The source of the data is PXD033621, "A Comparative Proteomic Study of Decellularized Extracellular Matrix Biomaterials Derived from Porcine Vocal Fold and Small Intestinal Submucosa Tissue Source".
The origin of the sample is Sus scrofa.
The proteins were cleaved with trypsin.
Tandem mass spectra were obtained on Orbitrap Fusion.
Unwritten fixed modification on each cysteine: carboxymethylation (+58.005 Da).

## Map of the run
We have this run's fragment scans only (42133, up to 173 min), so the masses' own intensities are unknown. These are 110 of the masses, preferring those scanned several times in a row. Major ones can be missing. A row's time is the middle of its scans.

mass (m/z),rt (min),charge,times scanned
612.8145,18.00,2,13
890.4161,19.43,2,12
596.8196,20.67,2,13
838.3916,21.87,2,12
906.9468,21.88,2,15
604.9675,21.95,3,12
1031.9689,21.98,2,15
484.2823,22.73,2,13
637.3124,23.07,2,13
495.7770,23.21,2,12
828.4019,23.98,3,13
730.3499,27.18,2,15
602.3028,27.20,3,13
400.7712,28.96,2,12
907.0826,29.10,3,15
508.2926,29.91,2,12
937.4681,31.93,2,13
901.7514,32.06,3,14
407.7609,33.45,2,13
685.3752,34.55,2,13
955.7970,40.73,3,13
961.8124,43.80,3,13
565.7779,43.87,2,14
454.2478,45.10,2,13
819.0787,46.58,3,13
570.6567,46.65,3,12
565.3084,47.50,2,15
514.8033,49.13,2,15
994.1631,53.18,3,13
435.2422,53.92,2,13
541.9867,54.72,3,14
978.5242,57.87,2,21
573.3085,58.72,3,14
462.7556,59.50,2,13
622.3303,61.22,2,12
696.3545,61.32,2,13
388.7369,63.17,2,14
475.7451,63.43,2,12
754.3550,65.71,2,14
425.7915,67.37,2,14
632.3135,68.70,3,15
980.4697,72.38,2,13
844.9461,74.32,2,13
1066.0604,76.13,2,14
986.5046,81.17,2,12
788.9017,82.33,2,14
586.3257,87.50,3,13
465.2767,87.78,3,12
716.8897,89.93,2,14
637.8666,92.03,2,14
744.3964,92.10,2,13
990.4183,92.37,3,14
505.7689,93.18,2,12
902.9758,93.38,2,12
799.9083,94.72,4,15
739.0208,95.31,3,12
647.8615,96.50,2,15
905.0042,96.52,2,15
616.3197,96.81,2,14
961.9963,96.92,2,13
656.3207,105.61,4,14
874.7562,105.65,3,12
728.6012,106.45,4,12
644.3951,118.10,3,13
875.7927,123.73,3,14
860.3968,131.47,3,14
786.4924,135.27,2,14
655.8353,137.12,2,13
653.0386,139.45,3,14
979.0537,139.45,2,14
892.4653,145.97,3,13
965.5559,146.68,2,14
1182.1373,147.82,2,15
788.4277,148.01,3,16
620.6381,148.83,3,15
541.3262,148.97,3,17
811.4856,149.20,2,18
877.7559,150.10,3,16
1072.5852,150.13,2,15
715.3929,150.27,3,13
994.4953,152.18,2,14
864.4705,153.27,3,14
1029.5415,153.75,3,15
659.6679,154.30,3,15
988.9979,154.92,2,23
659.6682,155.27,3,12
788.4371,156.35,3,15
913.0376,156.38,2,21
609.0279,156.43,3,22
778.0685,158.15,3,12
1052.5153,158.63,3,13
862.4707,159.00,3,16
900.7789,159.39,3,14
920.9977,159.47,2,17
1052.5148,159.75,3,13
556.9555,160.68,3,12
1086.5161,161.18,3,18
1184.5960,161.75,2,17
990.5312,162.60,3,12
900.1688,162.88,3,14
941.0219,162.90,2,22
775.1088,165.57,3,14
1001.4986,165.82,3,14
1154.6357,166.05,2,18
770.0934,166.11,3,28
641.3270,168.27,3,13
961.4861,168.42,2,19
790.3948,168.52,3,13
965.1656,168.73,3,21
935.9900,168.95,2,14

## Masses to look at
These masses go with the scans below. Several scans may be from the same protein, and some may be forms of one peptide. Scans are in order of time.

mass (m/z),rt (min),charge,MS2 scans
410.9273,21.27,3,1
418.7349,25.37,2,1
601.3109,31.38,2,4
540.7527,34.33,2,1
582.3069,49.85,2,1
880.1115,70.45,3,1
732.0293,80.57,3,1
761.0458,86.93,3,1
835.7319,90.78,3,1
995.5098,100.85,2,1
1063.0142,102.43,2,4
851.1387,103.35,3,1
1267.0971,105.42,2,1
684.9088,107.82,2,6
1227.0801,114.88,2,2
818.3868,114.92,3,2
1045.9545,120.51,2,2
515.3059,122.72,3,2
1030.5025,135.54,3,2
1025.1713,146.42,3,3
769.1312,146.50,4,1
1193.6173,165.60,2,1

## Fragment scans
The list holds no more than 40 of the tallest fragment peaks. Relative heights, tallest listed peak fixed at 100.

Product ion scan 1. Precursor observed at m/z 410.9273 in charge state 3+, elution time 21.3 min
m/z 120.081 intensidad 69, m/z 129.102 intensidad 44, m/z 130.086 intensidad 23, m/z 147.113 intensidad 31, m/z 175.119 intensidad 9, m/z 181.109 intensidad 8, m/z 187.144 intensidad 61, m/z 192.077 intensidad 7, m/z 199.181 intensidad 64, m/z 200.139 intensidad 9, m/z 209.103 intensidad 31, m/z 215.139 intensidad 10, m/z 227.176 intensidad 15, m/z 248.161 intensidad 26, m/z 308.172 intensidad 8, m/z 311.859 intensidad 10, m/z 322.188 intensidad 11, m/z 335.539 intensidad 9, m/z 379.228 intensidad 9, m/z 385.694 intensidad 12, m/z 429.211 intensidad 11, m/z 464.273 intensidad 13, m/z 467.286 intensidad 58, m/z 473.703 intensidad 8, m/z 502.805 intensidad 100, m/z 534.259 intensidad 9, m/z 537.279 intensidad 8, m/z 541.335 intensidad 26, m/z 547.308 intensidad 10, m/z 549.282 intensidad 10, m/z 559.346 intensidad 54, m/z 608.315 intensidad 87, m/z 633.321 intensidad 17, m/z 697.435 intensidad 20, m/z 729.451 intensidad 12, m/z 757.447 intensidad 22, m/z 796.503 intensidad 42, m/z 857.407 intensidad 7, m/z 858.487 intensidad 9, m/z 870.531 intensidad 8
Candidate: LLAHVRPPVTK (0.99)
Protein: ATP-dependent 6-phosphofructokinase, muscle type (PFKM, Q2HYU2)
Explained peaks: 147.113 -> y_1, 248.161 -> y_2, 541.335 -> y_5, 697.435 -> y_6, 796.503 -> y_7, 467.286 -> y_8++, 311.859 -> y_8+++, 502.805 -> y_9++, 335.539 -> y_9+++, 559.346 -> y_10++, 227.176 -> b_2, 129.102 -> y_1-H2O, 130.086 -> y_1-NH3, 199.181 -> a_2, 181.109 -> int. AH-CO, 209.103 -> int. AH, 308.172 -> int. AHV, 322.188 -> int. LAH, 464.273 -> int. AHVR

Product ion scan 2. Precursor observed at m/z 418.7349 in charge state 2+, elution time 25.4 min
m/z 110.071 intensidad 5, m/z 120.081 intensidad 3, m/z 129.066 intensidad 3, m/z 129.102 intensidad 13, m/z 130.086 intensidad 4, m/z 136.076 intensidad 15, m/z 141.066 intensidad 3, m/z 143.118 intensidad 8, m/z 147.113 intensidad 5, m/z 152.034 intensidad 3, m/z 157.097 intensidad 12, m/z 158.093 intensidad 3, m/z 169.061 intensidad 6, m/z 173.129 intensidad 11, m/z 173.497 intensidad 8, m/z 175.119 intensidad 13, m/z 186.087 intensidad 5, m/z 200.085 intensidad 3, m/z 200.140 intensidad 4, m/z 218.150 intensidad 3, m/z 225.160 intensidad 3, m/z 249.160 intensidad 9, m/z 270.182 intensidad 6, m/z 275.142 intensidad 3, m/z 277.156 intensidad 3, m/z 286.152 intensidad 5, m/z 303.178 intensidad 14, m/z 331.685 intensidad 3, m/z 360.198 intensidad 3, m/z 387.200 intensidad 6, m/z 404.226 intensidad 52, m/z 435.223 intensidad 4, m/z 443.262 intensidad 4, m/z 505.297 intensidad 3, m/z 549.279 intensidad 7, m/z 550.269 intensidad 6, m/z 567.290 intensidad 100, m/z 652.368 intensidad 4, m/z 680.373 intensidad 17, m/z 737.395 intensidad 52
Candidate: VGIYTGAR (0.99)
Protein: ATP-dependent 6-phosphofructokinase, muscle type (PFKM, Q2HYU2)
Explained peaks: 175.119 -> y_1, 303.178 -> y_3, 404.226 -> y_4, 567.290 -> y_5, 680.373 -> y_6, 737.395 -> y_7, 157.097 -> b_2, 270.182 -> b_3, 158.093 -> y_1-NH3, 286.152 -> y_3-NH3, 387.200 -> y_4-NH3, 549.279 -> y_5-H2O, 275.142 -> y_5-H2O++, 331.685 -> y_6-H2O++, 360.198 -> y_7-H2O++, 129.102 -> a_2, 129.066 -> int. GA, 249.160 -> int. IY-CO, 277.156 -> int. IY, 435.223 -> int. GIYT, 136.076 -> imm Y

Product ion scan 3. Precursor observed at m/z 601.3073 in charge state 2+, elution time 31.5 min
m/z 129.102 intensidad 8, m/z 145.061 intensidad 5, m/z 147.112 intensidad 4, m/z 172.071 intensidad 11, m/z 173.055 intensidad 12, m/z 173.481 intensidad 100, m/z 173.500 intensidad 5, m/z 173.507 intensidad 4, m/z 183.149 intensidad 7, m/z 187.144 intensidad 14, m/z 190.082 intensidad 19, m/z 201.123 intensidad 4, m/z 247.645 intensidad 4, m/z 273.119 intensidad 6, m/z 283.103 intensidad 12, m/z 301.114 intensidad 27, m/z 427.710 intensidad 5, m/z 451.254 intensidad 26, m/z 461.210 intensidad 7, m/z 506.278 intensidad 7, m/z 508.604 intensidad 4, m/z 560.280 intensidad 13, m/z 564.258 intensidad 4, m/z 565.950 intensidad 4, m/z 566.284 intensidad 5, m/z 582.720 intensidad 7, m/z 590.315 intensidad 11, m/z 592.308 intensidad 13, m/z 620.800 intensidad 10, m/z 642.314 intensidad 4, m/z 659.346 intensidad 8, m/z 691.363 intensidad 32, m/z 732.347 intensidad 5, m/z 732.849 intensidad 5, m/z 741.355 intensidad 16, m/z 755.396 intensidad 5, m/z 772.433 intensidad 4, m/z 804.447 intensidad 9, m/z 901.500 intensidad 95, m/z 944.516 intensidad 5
Candidate: N(+0.98)GQPITSENIK (0.95)
Protein: a variant or close relative of ATP-dependent 6-phosphofructokinase, muscle type (PFKM, Q2HYU2)
Explained peaks: 147.112 -> y_1, 590.315 -> y_5, 691.363 -> y_6, 804.447 -> y_7, 901.500 -> y_8, 451.254 -> y_8++, 173.055 -> b_2, 301.114 -> b_3, 129.102 -> y_1-H2O, 506.278 -> y_9-H2O++, 283.103 -> b_3-H2O, 145.061 -> a_2, 273.119 -> a_3, 592.308 -> p-H2O++, 642.314 -> int. PITSEN

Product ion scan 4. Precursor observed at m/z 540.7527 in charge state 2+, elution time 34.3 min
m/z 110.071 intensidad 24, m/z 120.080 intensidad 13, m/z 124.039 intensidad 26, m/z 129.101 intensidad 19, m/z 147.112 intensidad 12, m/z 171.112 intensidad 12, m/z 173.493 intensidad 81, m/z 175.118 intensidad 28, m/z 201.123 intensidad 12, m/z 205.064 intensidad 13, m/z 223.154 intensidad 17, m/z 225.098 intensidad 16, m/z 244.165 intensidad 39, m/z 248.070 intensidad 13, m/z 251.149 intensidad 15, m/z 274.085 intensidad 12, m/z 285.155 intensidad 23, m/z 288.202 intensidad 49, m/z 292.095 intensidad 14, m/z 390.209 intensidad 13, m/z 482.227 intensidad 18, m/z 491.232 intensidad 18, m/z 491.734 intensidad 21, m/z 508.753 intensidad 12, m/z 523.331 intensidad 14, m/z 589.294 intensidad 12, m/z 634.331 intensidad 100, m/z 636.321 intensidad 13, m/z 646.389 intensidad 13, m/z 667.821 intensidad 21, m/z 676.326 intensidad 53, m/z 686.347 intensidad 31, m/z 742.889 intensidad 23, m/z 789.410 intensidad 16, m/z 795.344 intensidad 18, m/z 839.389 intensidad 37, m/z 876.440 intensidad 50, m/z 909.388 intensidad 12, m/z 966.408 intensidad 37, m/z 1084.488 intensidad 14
Candidate: GM(+15.99)SISDLADR (0.99)
Protein: MICOS complex subunit MIC60 (A0A8D0PL91)
Explained peaks: 175.118 -> y_1, 589.294 -> y_5, 676.326 -> y_6, 789.410 -> y_7, 876.440 -> y_8, 205.064 -> b_2, 292.095 -> b_3, 274.085 -> b_3-H2O, 508.753 -> p-CH4SO++

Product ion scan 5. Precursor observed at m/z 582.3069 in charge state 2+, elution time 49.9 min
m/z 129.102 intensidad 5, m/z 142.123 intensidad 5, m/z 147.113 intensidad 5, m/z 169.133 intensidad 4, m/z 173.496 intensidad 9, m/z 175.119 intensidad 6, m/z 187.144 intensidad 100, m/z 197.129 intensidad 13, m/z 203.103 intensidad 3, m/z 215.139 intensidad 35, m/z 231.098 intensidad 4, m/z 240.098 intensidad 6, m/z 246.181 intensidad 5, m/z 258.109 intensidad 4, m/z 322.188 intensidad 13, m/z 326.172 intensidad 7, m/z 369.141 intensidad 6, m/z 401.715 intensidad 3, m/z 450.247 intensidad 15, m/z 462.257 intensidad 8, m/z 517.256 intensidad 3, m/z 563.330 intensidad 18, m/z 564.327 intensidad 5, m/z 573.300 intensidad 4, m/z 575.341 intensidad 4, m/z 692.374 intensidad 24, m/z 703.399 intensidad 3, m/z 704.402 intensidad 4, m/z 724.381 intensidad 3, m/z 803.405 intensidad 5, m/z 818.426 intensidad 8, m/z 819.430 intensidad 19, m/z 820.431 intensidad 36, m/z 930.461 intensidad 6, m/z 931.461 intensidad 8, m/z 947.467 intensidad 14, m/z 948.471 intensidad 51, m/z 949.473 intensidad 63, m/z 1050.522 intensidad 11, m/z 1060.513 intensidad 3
Candidate: LTEQELQFR (0.99)
Protein: MICOS complex subunit MIC60 (A0A8D0PL91)
Explained peaks: 175.119 -> y_1, 322.188 -> y_2, 450.247 -> y_3, 563.330 -> y_4, 692.374 -> y_5, 820.431 -> y_6, 949.473 -> y_7, 1050.522 -> y_8, 215.139 -> b_2, 803.405 -> y_6-NH3, 401.715 -> y_6-H2O++, 931.461 -> y_7-H2O, 517.256 -> y_8-NH3++, 197.129 -> b_2-H2O, 326.172 -> b_3-H2O, 187.144 -> a_2, 573.300 -> p-H2O++, 203.103 -> int. TE-CO, 231.098 -> int. TE, 240.098 -> int. EQ-H2O, 258.109 -> int. EQ
Probable second peptide in the scan: TLEDQLSEVK/2 at m/z 581.30, with 147.113 -> y_1, 246.181 -> y_2, 462.257 -> y_4, 575.341 -> y_5, 703.399 -> y_6, 818.426 -> y_7, 947.467 -> y_8

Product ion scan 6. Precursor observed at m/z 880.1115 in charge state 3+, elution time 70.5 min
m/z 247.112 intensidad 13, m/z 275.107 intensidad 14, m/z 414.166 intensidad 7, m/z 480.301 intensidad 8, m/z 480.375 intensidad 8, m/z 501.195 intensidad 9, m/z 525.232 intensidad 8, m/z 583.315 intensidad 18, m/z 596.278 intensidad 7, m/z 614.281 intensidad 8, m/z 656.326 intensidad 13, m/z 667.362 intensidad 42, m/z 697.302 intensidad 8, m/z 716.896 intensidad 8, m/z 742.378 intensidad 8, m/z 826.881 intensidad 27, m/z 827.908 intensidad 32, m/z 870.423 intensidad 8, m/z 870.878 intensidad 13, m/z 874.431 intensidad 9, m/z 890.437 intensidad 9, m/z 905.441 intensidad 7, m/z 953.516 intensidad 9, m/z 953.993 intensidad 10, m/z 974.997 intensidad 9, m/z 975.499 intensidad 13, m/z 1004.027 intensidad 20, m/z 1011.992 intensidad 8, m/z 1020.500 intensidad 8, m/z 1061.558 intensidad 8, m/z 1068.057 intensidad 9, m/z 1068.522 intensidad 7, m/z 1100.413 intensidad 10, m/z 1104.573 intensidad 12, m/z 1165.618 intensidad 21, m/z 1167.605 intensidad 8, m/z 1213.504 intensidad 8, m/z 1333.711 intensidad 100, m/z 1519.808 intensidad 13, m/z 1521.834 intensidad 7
Candidate: GDTSASITGDTLSVPAPVVQHEESIK (0.90)
Protein: MICOS complex subunit MIC60 (A0A8D0PL91)
Explained peaks: 742.378 -> y_6, 870.423 -> y_7, 1165.618 -> y_10, 583.315 -> y_10++, 1333.711 -> y_12, 667.362 -> y_12++, 716.896 -> y_13++, 1519.808 -> y_14, 953.516 -> y_18++, 1004.027 -> y_19++, 414.166 -> b_5-H2O, 501.195 -> b_6-H2O, 614.281 -> b_7-H2O, 874.431 -> p-NH3+++

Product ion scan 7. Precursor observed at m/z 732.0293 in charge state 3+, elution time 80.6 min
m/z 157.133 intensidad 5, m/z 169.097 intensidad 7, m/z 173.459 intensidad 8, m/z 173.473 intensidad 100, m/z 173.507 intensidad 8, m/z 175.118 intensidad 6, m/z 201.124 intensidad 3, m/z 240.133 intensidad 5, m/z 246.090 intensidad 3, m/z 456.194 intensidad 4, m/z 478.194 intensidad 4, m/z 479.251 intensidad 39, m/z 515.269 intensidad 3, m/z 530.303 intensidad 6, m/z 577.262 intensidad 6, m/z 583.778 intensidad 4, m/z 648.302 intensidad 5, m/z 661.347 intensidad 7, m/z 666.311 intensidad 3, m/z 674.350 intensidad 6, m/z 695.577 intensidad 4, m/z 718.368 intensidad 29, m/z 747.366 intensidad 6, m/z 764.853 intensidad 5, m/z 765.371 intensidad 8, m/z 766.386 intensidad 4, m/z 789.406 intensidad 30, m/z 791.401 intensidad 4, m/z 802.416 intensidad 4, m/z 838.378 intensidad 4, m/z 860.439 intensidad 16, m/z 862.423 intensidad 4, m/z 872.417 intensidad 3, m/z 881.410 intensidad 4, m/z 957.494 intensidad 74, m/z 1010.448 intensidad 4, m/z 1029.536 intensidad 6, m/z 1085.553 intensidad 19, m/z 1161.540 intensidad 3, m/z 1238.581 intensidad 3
Candidate: SGSYTVAVMNVGAPAAGMNAAVR (0.99)
Protein: a variant or close relative of ATP-dependent 6-phosphofructokinase, muscle type (PFKM, Q2HYU2)
Explained peaks: 175.118 -> y_1, 530.303 -> y_5, 661.347 -> y_6, 718.368 -> y_7, 789.406 -> y_8, 860.439 -> y_9, 957.494 -> y_10, 479.251 -> y_10++, 1085.553 -> y_12, 666.311 -> b_7, 765.371 -> b_8, 478.194 -> b_5-H2O, 577.262 -> b_6-H2O, 648.302 -> b_7-H2O, 747.366 -> b_8-H2O, 169.097 -> int. AP, 201.124 -> int. TV, 240.133 -> int. APA, 246.090 -> int. MN

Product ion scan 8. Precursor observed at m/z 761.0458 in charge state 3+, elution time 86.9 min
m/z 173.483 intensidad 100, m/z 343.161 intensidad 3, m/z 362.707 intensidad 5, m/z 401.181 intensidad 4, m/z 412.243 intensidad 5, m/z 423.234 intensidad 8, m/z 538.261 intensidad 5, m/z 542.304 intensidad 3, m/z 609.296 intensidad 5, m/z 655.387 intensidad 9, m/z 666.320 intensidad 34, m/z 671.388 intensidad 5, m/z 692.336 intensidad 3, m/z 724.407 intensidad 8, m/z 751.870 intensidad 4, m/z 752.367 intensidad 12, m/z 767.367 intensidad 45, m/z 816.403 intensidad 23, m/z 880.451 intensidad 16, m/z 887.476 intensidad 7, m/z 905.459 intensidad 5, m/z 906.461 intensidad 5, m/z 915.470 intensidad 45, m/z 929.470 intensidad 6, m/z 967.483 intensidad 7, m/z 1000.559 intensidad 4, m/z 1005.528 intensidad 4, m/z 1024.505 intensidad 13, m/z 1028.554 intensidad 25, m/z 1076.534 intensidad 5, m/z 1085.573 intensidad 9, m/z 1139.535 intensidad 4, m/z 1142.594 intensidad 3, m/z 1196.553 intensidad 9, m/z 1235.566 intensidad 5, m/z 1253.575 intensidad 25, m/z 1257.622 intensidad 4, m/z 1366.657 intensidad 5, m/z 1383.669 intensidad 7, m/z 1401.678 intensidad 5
Candidate: RGITNLCVIGGDGSLTGADTFR (0.99)
Protein: ATP-dependent 6-phosphofructokinase, muscle type (PFKM, Q2HYU2)
Explained peaks: 423.234 -> y_3, 538.261 -> y_4, 609.296 -> y_5, 666.320 -> y_6, 767.367 -> y_7, 880.451 -> y_8, 967.483 -> y_9, 1024.505 -> y_10, 1139.535 -> y_11, 1196.553 -> y_12, 1253.575 -> y_13, 1366.657 -> y_14, 542.304 -> b_5, 655.387 -> b_6, 816.403 -> b_7, 915.470 -> b_8, 1028.554 -> b_9, 1085.573 -> b_10, 1142.594 -> b_11, 1257.622 -> b_12, 1401.678 -> b_14, 1235.566 -> y_13-H2O, 1383.669 -> b_14-H2O, 692.336 -> b_14-H2O++, 887.476 -> a_8, 1000.559 -> a_9, 343.161 -> int. IGGD

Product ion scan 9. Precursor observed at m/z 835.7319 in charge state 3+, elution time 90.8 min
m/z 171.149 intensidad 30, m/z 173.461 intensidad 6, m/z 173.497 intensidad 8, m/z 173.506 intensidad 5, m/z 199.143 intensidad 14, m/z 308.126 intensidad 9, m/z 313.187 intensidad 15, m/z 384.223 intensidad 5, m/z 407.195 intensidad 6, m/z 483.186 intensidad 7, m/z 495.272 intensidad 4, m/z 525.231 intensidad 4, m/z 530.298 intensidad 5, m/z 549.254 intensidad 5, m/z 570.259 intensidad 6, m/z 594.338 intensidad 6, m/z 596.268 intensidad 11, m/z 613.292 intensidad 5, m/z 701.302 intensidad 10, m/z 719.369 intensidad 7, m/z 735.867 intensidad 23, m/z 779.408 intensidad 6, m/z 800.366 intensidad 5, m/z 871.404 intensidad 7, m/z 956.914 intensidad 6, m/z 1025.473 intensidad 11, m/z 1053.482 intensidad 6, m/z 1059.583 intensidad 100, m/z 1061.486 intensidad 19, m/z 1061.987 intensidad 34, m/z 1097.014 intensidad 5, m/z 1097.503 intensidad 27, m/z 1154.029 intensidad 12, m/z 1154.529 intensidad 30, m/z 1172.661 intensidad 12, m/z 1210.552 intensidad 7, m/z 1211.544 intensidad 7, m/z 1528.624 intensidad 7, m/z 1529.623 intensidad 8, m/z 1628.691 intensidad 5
Candidate: VVNAPIFHVNSDDPEAVMYVCK (0.99)
Protein: 2-oxoglutarate dehydrogenase complex component E1 (OGDH, A0A286ZV48)
Explained peaks: 308.126 -> y_2, 407.195 -> y_3, 570.259 -> y_4, 701.302 -> y_5, 800.366 -> y_6, 871.404 -> y_7, 1097.503 -> y_9, 549.254 -> y_9++, 1528.624 -> y_13, 1061.486 -> y_18++, 1097.014 -> y_19++, 1154.029 -> y_20++, 199.143 -> b_2, 313.187 -> b_3, 384.223 -> b_4, 171.149 -> a_2, 495.272 -> int. PIFH, 594.338 -> int. PIFHV, 1061.987 -> y_18++ M+1, 1154.529 -> y_20++ M+1, 1529.623 -> y_13 M+1

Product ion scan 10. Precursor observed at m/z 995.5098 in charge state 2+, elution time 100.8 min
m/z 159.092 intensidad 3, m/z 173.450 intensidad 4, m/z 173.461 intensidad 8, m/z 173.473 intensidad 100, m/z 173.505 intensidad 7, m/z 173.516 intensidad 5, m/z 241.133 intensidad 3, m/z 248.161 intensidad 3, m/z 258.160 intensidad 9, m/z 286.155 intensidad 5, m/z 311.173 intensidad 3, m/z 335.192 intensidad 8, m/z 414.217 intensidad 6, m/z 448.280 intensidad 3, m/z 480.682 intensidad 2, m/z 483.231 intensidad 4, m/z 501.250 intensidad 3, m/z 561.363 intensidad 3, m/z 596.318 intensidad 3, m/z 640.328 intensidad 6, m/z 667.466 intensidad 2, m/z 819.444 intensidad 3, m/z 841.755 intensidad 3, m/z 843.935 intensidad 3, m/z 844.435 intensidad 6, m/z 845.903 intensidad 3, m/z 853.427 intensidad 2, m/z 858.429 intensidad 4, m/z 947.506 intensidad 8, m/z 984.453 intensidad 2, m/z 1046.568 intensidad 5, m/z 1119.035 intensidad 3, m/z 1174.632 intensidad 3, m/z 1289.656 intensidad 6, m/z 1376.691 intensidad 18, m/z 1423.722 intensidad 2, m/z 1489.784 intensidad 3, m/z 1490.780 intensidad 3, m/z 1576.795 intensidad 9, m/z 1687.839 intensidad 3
Candidate: WVQSLSDQVQEELLSTK (0.99)
Protein: Apolipoprotein E (APOE, P18650)
Explained peaks: 248.161 -> y_2, 335.192 -> y_3, 448.280 -> y_4, 561.363 -> y_5, 819.444 -> y_7, 947.506 -> y_8, 1046.568 -> y_9, 1174.632 -> y_10, 1289.656 -> y_11, 1376.691 -> y_12, 1489.784 -> y_13, 1576.795 -> y_14, 286.155 -> b_2, 414.217 -> b_3, 501.250 -> b_4, 1687.839 -> y_15-NH3, 843.935 -> y_15-H2O++, 844.435 -> y_15-NH3++, 483.231 -> b_4-H2O, 596.318 -> b_5-H2O, 258.160 -> a_2, 159.092 -> imm W, 1490.780 -> y_13 M+1

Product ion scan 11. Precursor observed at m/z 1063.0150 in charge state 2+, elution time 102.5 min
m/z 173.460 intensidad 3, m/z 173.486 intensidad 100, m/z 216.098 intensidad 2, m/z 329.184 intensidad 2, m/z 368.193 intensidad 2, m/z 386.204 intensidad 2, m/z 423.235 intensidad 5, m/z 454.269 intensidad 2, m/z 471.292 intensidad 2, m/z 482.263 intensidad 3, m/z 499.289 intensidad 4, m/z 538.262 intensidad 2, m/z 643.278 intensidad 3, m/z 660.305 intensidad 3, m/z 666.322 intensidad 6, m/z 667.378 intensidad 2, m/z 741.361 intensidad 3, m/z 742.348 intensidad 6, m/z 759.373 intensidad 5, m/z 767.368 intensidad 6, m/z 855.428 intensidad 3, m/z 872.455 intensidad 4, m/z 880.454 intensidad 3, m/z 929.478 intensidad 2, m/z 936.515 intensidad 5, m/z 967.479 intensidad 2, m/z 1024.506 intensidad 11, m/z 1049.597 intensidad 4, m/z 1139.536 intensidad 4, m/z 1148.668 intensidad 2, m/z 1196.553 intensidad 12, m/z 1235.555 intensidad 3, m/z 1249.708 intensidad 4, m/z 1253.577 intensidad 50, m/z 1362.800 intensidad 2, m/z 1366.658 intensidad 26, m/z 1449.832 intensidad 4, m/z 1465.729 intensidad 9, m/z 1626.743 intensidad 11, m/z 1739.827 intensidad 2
Compared with scan 8, this peptide measures about 156.10 Da lighter. Shared peaks include scan 8's y_7, y_8, y_9, y_10, y_11, y_12, y_13 and y_14. Moved by the same mass: scan 8's b_5 to 386.204 (b_4 here), b_6 to 499.289 (b_5 here), b_7 to 660.305 (b_6 here), b_8 to 759.373 (b_7 here), b_9 to 872.455 (b_8 here).
Candidate: GITNLCVIGGDGSLTGADTFR (0.99)
Protein: ATP-dependent 6-phosphofructokinase, muscle type (PFKM, Q2HYU2)
Explained peaks: 423.235 -> y_3, 538.262 -> y_4, 666.322 -> y_6, 767.368 -> y_7, 880.454 -> y_8, 967.479 -> y_9, 1024.506 -> y_10, 1139.536 -> y_11, 1196.553 -> y_12, 1253.577 -> y_13, 1366.658 -> y_14, 1465.729 -> y_15, 1626.743 -> y_16, 1739.827 -> y_17, 386.204 -> b_4, 499.289 -> b_5, 660.305 -> b_6, 759.373 -> b_7, 872.455 -> b_8, 929.478 -> b_9, 1235.555 -> y_13-H2O, 368.193 -> b_4-H2O, 482.263 -> b_5-NH3, 643.278 -> b_6-NH3, 741.361 -> b_7-H2O, 742.348 -> b_7-NH3, 855.428 -> b_8-NH3, 471.292 -> a_5, 216.098 -> int. TN, 329.184 -> int. ITN

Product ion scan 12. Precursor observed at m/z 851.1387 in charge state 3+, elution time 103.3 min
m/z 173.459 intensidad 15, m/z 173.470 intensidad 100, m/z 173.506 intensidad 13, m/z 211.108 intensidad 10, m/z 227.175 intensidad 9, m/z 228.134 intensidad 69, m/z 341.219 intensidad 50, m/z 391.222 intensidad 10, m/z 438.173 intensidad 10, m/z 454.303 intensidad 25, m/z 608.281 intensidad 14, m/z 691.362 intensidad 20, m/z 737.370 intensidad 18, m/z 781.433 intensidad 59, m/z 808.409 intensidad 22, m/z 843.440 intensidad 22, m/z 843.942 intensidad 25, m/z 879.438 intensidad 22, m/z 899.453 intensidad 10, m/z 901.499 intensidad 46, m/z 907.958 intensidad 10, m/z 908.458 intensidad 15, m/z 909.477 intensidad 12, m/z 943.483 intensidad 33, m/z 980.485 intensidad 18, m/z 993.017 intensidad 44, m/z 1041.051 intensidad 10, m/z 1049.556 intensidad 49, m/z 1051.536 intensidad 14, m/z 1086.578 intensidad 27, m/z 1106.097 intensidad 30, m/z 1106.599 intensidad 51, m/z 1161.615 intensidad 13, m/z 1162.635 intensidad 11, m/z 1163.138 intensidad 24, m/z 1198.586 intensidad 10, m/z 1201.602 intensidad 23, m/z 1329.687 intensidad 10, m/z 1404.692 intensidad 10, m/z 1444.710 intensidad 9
Candidate: LNIIIVAEGAIDKN(+0.98)GQPITSENIK (0.99)
Protein: a variant or close relative of ATP-dependent 6-phosphofructokinase, muscle type (PFKM, Q2HYU2)
Explained peaks: 691.362 -> y_6, 901.499 -> y_8, 1086.578 -> y_10, 1201.602 -> y_11, 843.440 -> y_16++, 907.958 -> y_17++, 943.483 -> y_18++, 993.017 -> y_19++, 1049.556 -> y_20++, 1106.097 -> y_21++, 1162.635 -> y_22++, 228.134 -> b_2, 341.219 -> b_3, 454.303 -> b_4, 899.453 -> y_17-NH3++, 1041.051 -> y_20-NH3++, 211.108 -> b_2-NH3, 227.175 -> int. II, 843.942 -> y_16++ M+1, 908.458 -> y_17++ M+1, 1106.599 -> y_21++ M+1, 1163.138 -> y_22++ M+1

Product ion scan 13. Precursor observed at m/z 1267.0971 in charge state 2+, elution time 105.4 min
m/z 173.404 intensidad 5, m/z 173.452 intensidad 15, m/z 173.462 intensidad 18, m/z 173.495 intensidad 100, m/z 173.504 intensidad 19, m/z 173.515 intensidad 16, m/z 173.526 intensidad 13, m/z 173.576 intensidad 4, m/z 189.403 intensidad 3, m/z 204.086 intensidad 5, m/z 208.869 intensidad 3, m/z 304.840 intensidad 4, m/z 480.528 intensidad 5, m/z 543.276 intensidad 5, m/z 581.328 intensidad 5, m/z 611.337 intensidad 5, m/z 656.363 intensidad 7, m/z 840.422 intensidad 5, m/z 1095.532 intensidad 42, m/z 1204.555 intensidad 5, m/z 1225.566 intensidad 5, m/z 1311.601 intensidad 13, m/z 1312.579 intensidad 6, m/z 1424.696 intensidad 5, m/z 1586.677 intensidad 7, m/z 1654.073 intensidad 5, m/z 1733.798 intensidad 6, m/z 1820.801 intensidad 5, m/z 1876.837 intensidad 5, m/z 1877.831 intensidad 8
Candidate: LATEQLGSFCLSEPSAGSDSFSLK selected as M+1 (0.90)
Protein: Short/branched chain specific acyl-CoA dehydrogenase, mitochondrial (ACADSB, A0A4X1SF08)
Explained peaks: 581.328 -> y_5, 840.422 -> y_8, 1095.532 -> y_11, 1311.601 -> y_13, 1424.696 -> y_14, 1876.837 -> y_18, 543.276 -> b_5, 656.363 -> b_6, 1204.555 -> b_11-NH3, 1877.831 -> y_18 M+1

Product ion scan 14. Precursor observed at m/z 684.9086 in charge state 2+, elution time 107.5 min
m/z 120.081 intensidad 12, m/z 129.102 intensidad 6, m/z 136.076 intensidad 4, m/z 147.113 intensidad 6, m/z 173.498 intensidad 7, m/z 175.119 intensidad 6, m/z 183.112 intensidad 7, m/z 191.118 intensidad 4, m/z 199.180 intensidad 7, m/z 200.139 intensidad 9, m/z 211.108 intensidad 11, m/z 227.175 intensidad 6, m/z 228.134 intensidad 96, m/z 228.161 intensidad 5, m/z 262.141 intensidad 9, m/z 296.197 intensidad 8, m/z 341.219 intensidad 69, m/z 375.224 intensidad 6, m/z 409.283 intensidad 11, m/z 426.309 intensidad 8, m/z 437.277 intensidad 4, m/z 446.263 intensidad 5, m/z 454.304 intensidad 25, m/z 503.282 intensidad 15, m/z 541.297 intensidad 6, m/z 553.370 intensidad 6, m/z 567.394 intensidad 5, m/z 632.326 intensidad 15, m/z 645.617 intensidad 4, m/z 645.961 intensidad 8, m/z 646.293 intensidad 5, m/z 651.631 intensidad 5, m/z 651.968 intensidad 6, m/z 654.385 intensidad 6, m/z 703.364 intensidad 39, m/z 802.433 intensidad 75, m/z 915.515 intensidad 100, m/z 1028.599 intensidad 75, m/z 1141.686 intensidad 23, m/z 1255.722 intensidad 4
Relative to scan 12, this peptide measures about 1182.59 Da lighter. The peaks in common include that scan's b_2, b_3 and b_4.
Candidate: LNIIIVAEGAIDK (0.99)
Protein: ATP-dependent 6-phosphofructokinase, muscle type (PFKM, Q2HYU2)
Explained peaks: 147.113 -> y_1, 262.141 -> y_2, 375.224 -> y_3, 446.263 -> y_4, 503.282 -> y_5, 632.326 -> y_6, 703.364 -> y_7, 802.433 -> y_8, 915.515 -> y_9, 1028.599 -> y_10, 1141.686 -> y_11, 1255.722 -> y_12, 228.134 -> b_2, 341.219 -> b_3, 454.304 -> b_4, 567.394 -> b_5, 129.102 -> y_1-H2O, 211.108 -> b_2-NH3, 437.277 -> b_4-NH3, 200.139 -> a_2, 426.309 -> a_4, 199.180 -> int. II-CO, 227.175 -> int. II

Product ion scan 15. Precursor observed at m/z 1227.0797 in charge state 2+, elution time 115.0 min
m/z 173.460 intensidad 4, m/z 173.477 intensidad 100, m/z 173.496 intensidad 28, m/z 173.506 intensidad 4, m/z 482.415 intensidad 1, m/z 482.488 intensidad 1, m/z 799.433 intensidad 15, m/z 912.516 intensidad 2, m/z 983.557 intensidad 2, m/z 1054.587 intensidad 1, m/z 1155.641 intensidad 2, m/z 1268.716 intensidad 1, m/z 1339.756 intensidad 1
Candidate: ASCSDSEFTQALTAALPPESLTR (0.90)
Protein: MICOS complex subunit MIC60 (A0A8D0PL91)
Explained peaks: 799.433 -> y_7, 912.516 -> y_8, 983.557 -> y_9, 1054.587 -> y_10, 1155.641 -> y_11, 1268.716 -> y_12, 1339.756 -> y_13

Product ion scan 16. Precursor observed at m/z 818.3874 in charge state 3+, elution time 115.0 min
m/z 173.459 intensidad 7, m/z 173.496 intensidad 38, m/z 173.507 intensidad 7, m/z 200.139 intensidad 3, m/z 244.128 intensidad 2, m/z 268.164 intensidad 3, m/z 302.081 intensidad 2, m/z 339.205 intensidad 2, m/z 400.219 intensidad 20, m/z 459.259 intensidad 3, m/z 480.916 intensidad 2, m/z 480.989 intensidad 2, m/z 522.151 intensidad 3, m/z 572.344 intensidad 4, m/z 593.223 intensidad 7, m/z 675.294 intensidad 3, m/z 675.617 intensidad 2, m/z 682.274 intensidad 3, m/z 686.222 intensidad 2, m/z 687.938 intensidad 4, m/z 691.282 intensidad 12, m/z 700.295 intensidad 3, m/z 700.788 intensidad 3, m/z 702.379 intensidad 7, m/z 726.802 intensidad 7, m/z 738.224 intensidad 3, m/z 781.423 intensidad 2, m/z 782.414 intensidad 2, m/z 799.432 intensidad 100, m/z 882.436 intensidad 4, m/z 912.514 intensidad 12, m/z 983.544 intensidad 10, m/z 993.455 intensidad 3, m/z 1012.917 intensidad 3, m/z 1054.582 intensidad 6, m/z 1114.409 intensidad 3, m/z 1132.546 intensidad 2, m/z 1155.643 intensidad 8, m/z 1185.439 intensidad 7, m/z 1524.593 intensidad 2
Same neutral mass as scan 15, at another charge and at about the same time. Shared peaks include that scan's y_7, y_8, y_9, y_10 and y_11.
Candidate: ASCSDSEFTQALTAALPPESLTR (0.90)
Protein: MICOS complex subunit MIC60 (A0A8D0PL91)
Explained peaks: 702.379 -> y_6, 799.432 -> y_7, 400.219 -> y_7++, 912.514 -> y_8, 983.544 -> y_9, 1054.582 -> y_10, 1155.643 -> y_11, 522.151 -> b_5, 738.224 -> b_7, 1114.409 -> b_10, 1185.439 -> b_11, 459.259 -> y_4-NH3, 781.423 -> y_7-H2O, 782.414 -> y_7-NH3, 302.081 -> b_3-H2O, 244.128 -> int. TAA

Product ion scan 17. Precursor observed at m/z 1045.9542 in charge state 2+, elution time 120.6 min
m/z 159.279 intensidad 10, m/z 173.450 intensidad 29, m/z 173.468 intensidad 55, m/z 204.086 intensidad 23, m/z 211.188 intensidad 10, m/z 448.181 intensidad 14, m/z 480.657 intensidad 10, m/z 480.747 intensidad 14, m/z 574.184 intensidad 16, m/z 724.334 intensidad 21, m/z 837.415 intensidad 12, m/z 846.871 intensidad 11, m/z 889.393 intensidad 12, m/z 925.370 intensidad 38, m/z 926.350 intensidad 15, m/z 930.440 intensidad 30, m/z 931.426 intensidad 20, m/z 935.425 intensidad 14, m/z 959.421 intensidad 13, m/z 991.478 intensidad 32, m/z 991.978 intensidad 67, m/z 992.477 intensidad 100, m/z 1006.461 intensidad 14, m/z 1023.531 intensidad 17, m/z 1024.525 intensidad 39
Candidate: AFNDLYLQNSPEACDYGL (0.60)
Protein: Glutathione S-transferase omega-1 (GSTO1, Q9N1F5), if the peptide is right
Explained peaks: 925.370 -> y_8, 448.181 -> b_4, 724.334 -> b_6, 837.415 -> b_7

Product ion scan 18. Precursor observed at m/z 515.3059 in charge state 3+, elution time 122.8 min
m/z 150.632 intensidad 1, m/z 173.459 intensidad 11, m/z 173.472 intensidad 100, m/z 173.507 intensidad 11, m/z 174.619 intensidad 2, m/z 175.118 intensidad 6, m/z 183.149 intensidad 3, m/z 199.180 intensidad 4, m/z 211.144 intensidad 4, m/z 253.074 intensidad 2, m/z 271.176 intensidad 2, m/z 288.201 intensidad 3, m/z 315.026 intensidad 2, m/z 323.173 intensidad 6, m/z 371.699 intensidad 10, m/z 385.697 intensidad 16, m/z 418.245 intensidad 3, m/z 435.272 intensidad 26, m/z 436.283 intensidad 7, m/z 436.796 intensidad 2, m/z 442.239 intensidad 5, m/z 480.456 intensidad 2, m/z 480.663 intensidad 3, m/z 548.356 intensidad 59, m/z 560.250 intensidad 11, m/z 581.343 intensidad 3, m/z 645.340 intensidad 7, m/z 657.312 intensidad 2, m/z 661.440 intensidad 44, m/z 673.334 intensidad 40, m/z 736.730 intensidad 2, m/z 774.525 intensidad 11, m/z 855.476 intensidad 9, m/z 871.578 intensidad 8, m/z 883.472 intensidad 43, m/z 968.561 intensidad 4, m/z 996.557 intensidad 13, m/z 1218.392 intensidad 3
Candidate: LRECLPLIIFLR (0.99)
Protein: 40S ribosomal protein S4 (RPS4X, A0A8D0MBB3)
Explained peaks: 175.118 -> y_1, 288.201 -> y_2, 435.272 -> y_3, 548.356 -> y_4, 661.440 -> y_5, 774.525 -> y_6, 871.578 -> y_7, 560.250 -> b_4, 673.334 -> b_5, 385.697 -> b_6++, 883.472 -> b_7, 442.239 -> b_7++, 996.557 -> b_8, 271.176 -> y_2-NH3, 418.245 -> y_3-NH3, 645.340 -> a_5, 855.476 -> a_7, 968.561 -> a_8, 183.149 -> int. LP-CO, 211.144 -> int. LP

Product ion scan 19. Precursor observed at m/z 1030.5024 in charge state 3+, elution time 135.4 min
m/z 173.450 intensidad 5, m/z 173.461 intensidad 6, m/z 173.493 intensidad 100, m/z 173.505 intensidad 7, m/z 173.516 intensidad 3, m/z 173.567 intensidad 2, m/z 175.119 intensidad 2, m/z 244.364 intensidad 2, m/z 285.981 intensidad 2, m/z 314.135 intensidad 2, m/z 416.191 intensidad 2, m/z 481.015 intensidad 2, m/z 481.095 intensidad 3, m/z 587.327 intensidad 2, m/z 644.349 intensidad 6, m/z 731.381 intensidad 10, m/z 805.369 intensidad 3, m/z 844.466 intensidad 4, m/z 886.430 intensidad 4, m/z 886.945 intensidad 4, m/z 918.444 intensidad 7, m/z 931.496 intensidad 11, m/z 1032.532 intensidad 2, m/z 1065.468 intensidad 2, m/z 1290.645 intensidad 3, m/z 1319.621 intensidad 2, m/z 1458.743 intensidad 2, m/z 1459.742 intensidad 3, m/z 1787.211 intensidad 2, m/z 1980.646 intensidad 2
Candidate: M(+15.99)GVEAVMALLEGTPDTPACVVSLSGNQAVR (0.45); alternatively MGVEAVM(+15.99)ALLEGTPDTPACVVSLSGNQAVR (0.45)
Same sequence; the site is what is uncertain.
Protein: ATP-dependent 6-phosphofructokinase, muscle type (PFKM, Q2HYU2)
Explained peaks for the first candidate: 175.119 -> y_1, 587.327 -> y_5, 644.349 -> y_6, 731.381 -> y_7, 844.466 -> y_8, 931.496 -> y_9, 1290.645 -> y_12, 1458.743 -> y_14, 886.430 -> y_17++, 918.444 -> b_9, 314.135 -> int. TPD, 1459.742 -> y_14 M+1

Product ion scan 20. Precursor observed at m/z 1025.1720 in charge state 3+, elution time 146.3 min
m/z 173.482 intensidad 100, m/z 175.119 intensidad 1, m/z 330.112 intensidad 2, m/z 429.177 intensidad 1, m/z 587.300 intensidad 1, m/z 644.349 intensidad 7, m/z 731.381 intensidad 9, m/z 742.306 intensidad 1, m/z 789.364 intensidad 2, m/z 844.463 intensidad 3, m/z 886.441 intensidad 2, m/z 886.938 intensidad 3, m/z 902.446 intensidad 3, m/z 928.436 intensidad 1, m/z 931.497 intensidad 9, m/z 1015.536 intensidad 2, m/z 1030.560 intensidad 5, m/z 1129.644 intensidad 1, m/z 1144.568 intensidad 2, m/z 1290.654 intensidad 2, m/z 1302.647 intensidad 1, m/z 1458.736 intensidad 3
Candidate: MGVEAVMALLEGTPDTPACVVSLSGNQAVR (0.90)
Protein: ATP-dependent 6-phosphofructokinase, muscle type (PFKM, Q2HYU2)
Explained peaks: 175.119 -> y_1, 644.349 -> y_6, 731.381 -> y_7, 844.463 -> y_8, 931.497 -> y_9, 1030.560 -> y_10, 1129.644 -> y_11, 1290.654 -> y_12, 1458.736 -> y_14, 886.441 -> y_17++, 789.364 -> b_8, 902.446 -> b_9, 1015.536 -> b_10, 1144.568 -> b_11, 1302.647 -> b_13, 928.436 -> y_18-NH3++, 330.112 -> int. PAC, 429.177 -> int. PACV, 886.938 -> y_17++ M+1

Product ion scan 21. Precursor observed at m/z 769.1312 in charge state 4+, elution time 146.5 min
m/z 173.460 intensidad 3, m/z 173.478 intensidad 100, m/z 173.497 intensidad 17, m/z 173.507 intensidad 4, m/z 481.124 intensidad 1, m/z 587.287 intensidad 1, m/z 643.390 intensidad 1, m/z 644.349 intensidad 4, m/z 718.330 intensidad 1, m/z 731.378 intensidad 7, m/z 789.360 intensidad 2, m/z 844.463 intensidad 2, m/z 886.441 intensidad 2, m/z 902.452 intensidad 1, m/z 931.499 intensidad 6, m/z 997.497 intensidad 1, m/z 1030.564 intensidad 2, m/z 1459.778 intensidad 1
Same neutral mass as scan 20, at another charge and at about the same time. Shared peaks include scan 20's b_8, b_9, y_6, y_7, y_8, y_9, y_10 and y_17++.
Candidate: MGVEAVMALLEGTPDTPACVVSLSGNQAVR (0.90)
Protein: ATP-dependent 6-phosphofructokinase, muscle type (PFKM, Q2HYU2)
Explained peaks: 644.349 -> y_6, 731.378 -> y_7, 844.463 -> y_8, 931.499 -> y_9, 1030.564 -> y_10, 886.441 -> y_17++, 587.287 -> b_6, 718.330 -> b_7, 789.360 -> b_8, 902.452 -> b_9

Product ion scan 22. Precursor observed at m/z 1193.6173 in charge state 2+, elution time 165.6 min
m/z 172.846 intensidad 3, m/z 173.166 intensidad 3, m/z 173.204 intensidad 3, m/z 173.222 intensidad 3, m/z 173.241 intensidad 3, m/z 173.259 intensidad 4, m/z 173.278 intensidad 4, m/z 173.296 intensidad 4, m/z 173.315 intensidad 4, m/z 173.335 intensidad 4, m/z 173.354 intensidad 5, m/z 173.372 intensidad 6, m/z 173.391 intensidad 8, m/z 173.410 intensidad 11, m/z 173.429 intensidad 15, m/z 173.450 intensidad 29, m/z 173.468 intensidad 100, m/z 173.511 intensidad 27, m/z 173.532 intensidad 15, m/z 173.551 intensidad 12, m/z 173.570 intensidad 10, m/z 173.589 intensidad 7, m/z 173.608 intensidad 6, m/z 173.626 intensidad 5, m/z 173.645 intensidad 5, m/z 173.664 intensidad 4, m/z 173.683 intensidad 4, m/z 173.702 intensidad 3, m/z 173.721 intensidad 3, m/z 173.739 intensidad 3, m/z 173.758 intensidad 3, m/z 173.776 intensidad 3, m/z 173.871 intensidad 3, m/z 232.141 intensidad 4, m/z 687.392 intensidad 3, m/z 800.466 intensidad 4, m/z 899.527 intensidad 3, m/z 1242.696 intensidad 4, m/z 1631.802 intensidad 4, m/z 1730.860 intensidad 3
Candidate: VDASVALVCDLQNTVINDLIGR (0.90)
Protein: Short/branched chain specific acyl-CoA dehydrogenase, mitochondrial (ACADSB, A0A4X1SF08)
Explained peaks: 232.141 -> y_2, 800.466 -> y_7, 899.527 -> y_8, 1242.696 -> y_11, 1631.802 -> y_14, 1730.860 -> y_15

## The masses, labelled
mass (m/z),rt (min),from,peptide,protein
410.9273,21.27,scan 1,LLAHVRPPVTK,PFKM
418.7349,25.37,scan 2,VGIYTGAR,PFKM
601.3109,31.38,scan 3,N(+0.98)GQPITSENIK,a variant or close relative of PFKM
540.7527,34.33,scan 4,GM(+15.99)SISDLADR,MICOS complex subunit MIC60 (A0A8D0PL91)
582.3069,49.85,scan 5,LTEQELQFR,MICOS complex subunit MIC60 (A0A8D0PL91)
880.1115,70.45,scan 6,GDTSASITGDTLSVPAPVVQHEESIK,MICOS complex subunit MIC60 (A0A8D0PL91)
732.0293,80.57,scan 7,SGSYTVAVMNVGAPAAGMNAAVR,a variant or close relative of PFKM
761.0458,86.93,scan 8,RGITNLCVIGGDGSLTGADTFR,PFKM
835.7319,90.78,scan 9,VVNAPIFHVNSDDPEAVMYVCK,OGDH
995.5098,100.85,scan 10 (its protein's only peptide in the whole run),WVQSLSDQVQEELLSTK,APOE (rests on one peptide)
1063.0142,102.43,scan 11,GITNLCVIGGDGSLTGADTFR,PFKM
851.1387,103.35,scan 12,LNIIIVAEGAIDKN(+0.98)GQPITSENIK,a variant or close relative of PFKM
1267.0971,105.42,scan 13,LATEQLGSFCLSEPSAGSDSFSLK selected as M+1,ACADSB
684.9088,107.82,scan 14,LNIIIVAEGAIDK,PFKM
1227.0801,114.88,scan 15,ASCSDSEFTQALTAALPPESLTR,MICOS complex subunit MIC60 (A0A8D0PL91)
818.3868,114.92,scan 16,ASCSDSEFTQALTAALPPESLTR,MICOS complex subunit MIC60 (A0A8D0PL91)
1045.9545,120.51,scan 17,AFNDLYLQNSPEACDYGL (uncertain),"GSTO1, if the peptide is right"
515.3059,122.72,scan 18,LRECLPLIIFLR,RPS4X
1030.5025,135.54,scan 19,M(+15.99)GVEAVMALLEGTPDTPACVVSLSGNQAVR (site uncertain),PFKM
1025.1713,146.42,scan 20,MGVEAVMALLEGTPDTPACVVSLSGNQAVR,PFKM
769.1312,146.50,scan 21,MGVEAVMALLEGTPDTPACVVSLSGNQAVR,PFKM
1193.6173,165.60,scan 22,VDASVALVCDLQNTVINDLIGR,ACADSB

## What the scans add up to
- Scans 1, 2, 3, 7, 8, 11, 12, 14, 19, 20 and 21: 9 peptides of ATP-dependent 6-phosphofructokinase, muscle type (PFKM, Q2HYU2) or of its close relatives.
- Scans 4, 5, 6, 15 and 16: 4 peptides of MICOS complex subunit MIC60 (A0A8D0PL91). These scans cover residues 102-127, 343-352, 474-482 and 558-580 of its 715 residues.
- Scans 13 and 22: 2 peptides of Short/branched chain specific acyl-CoA dehydrogenase, mitochondrial (ACADSB, A0A4X1SF08). These scans cover residues 171-192 and 206-229 of its 472 residues.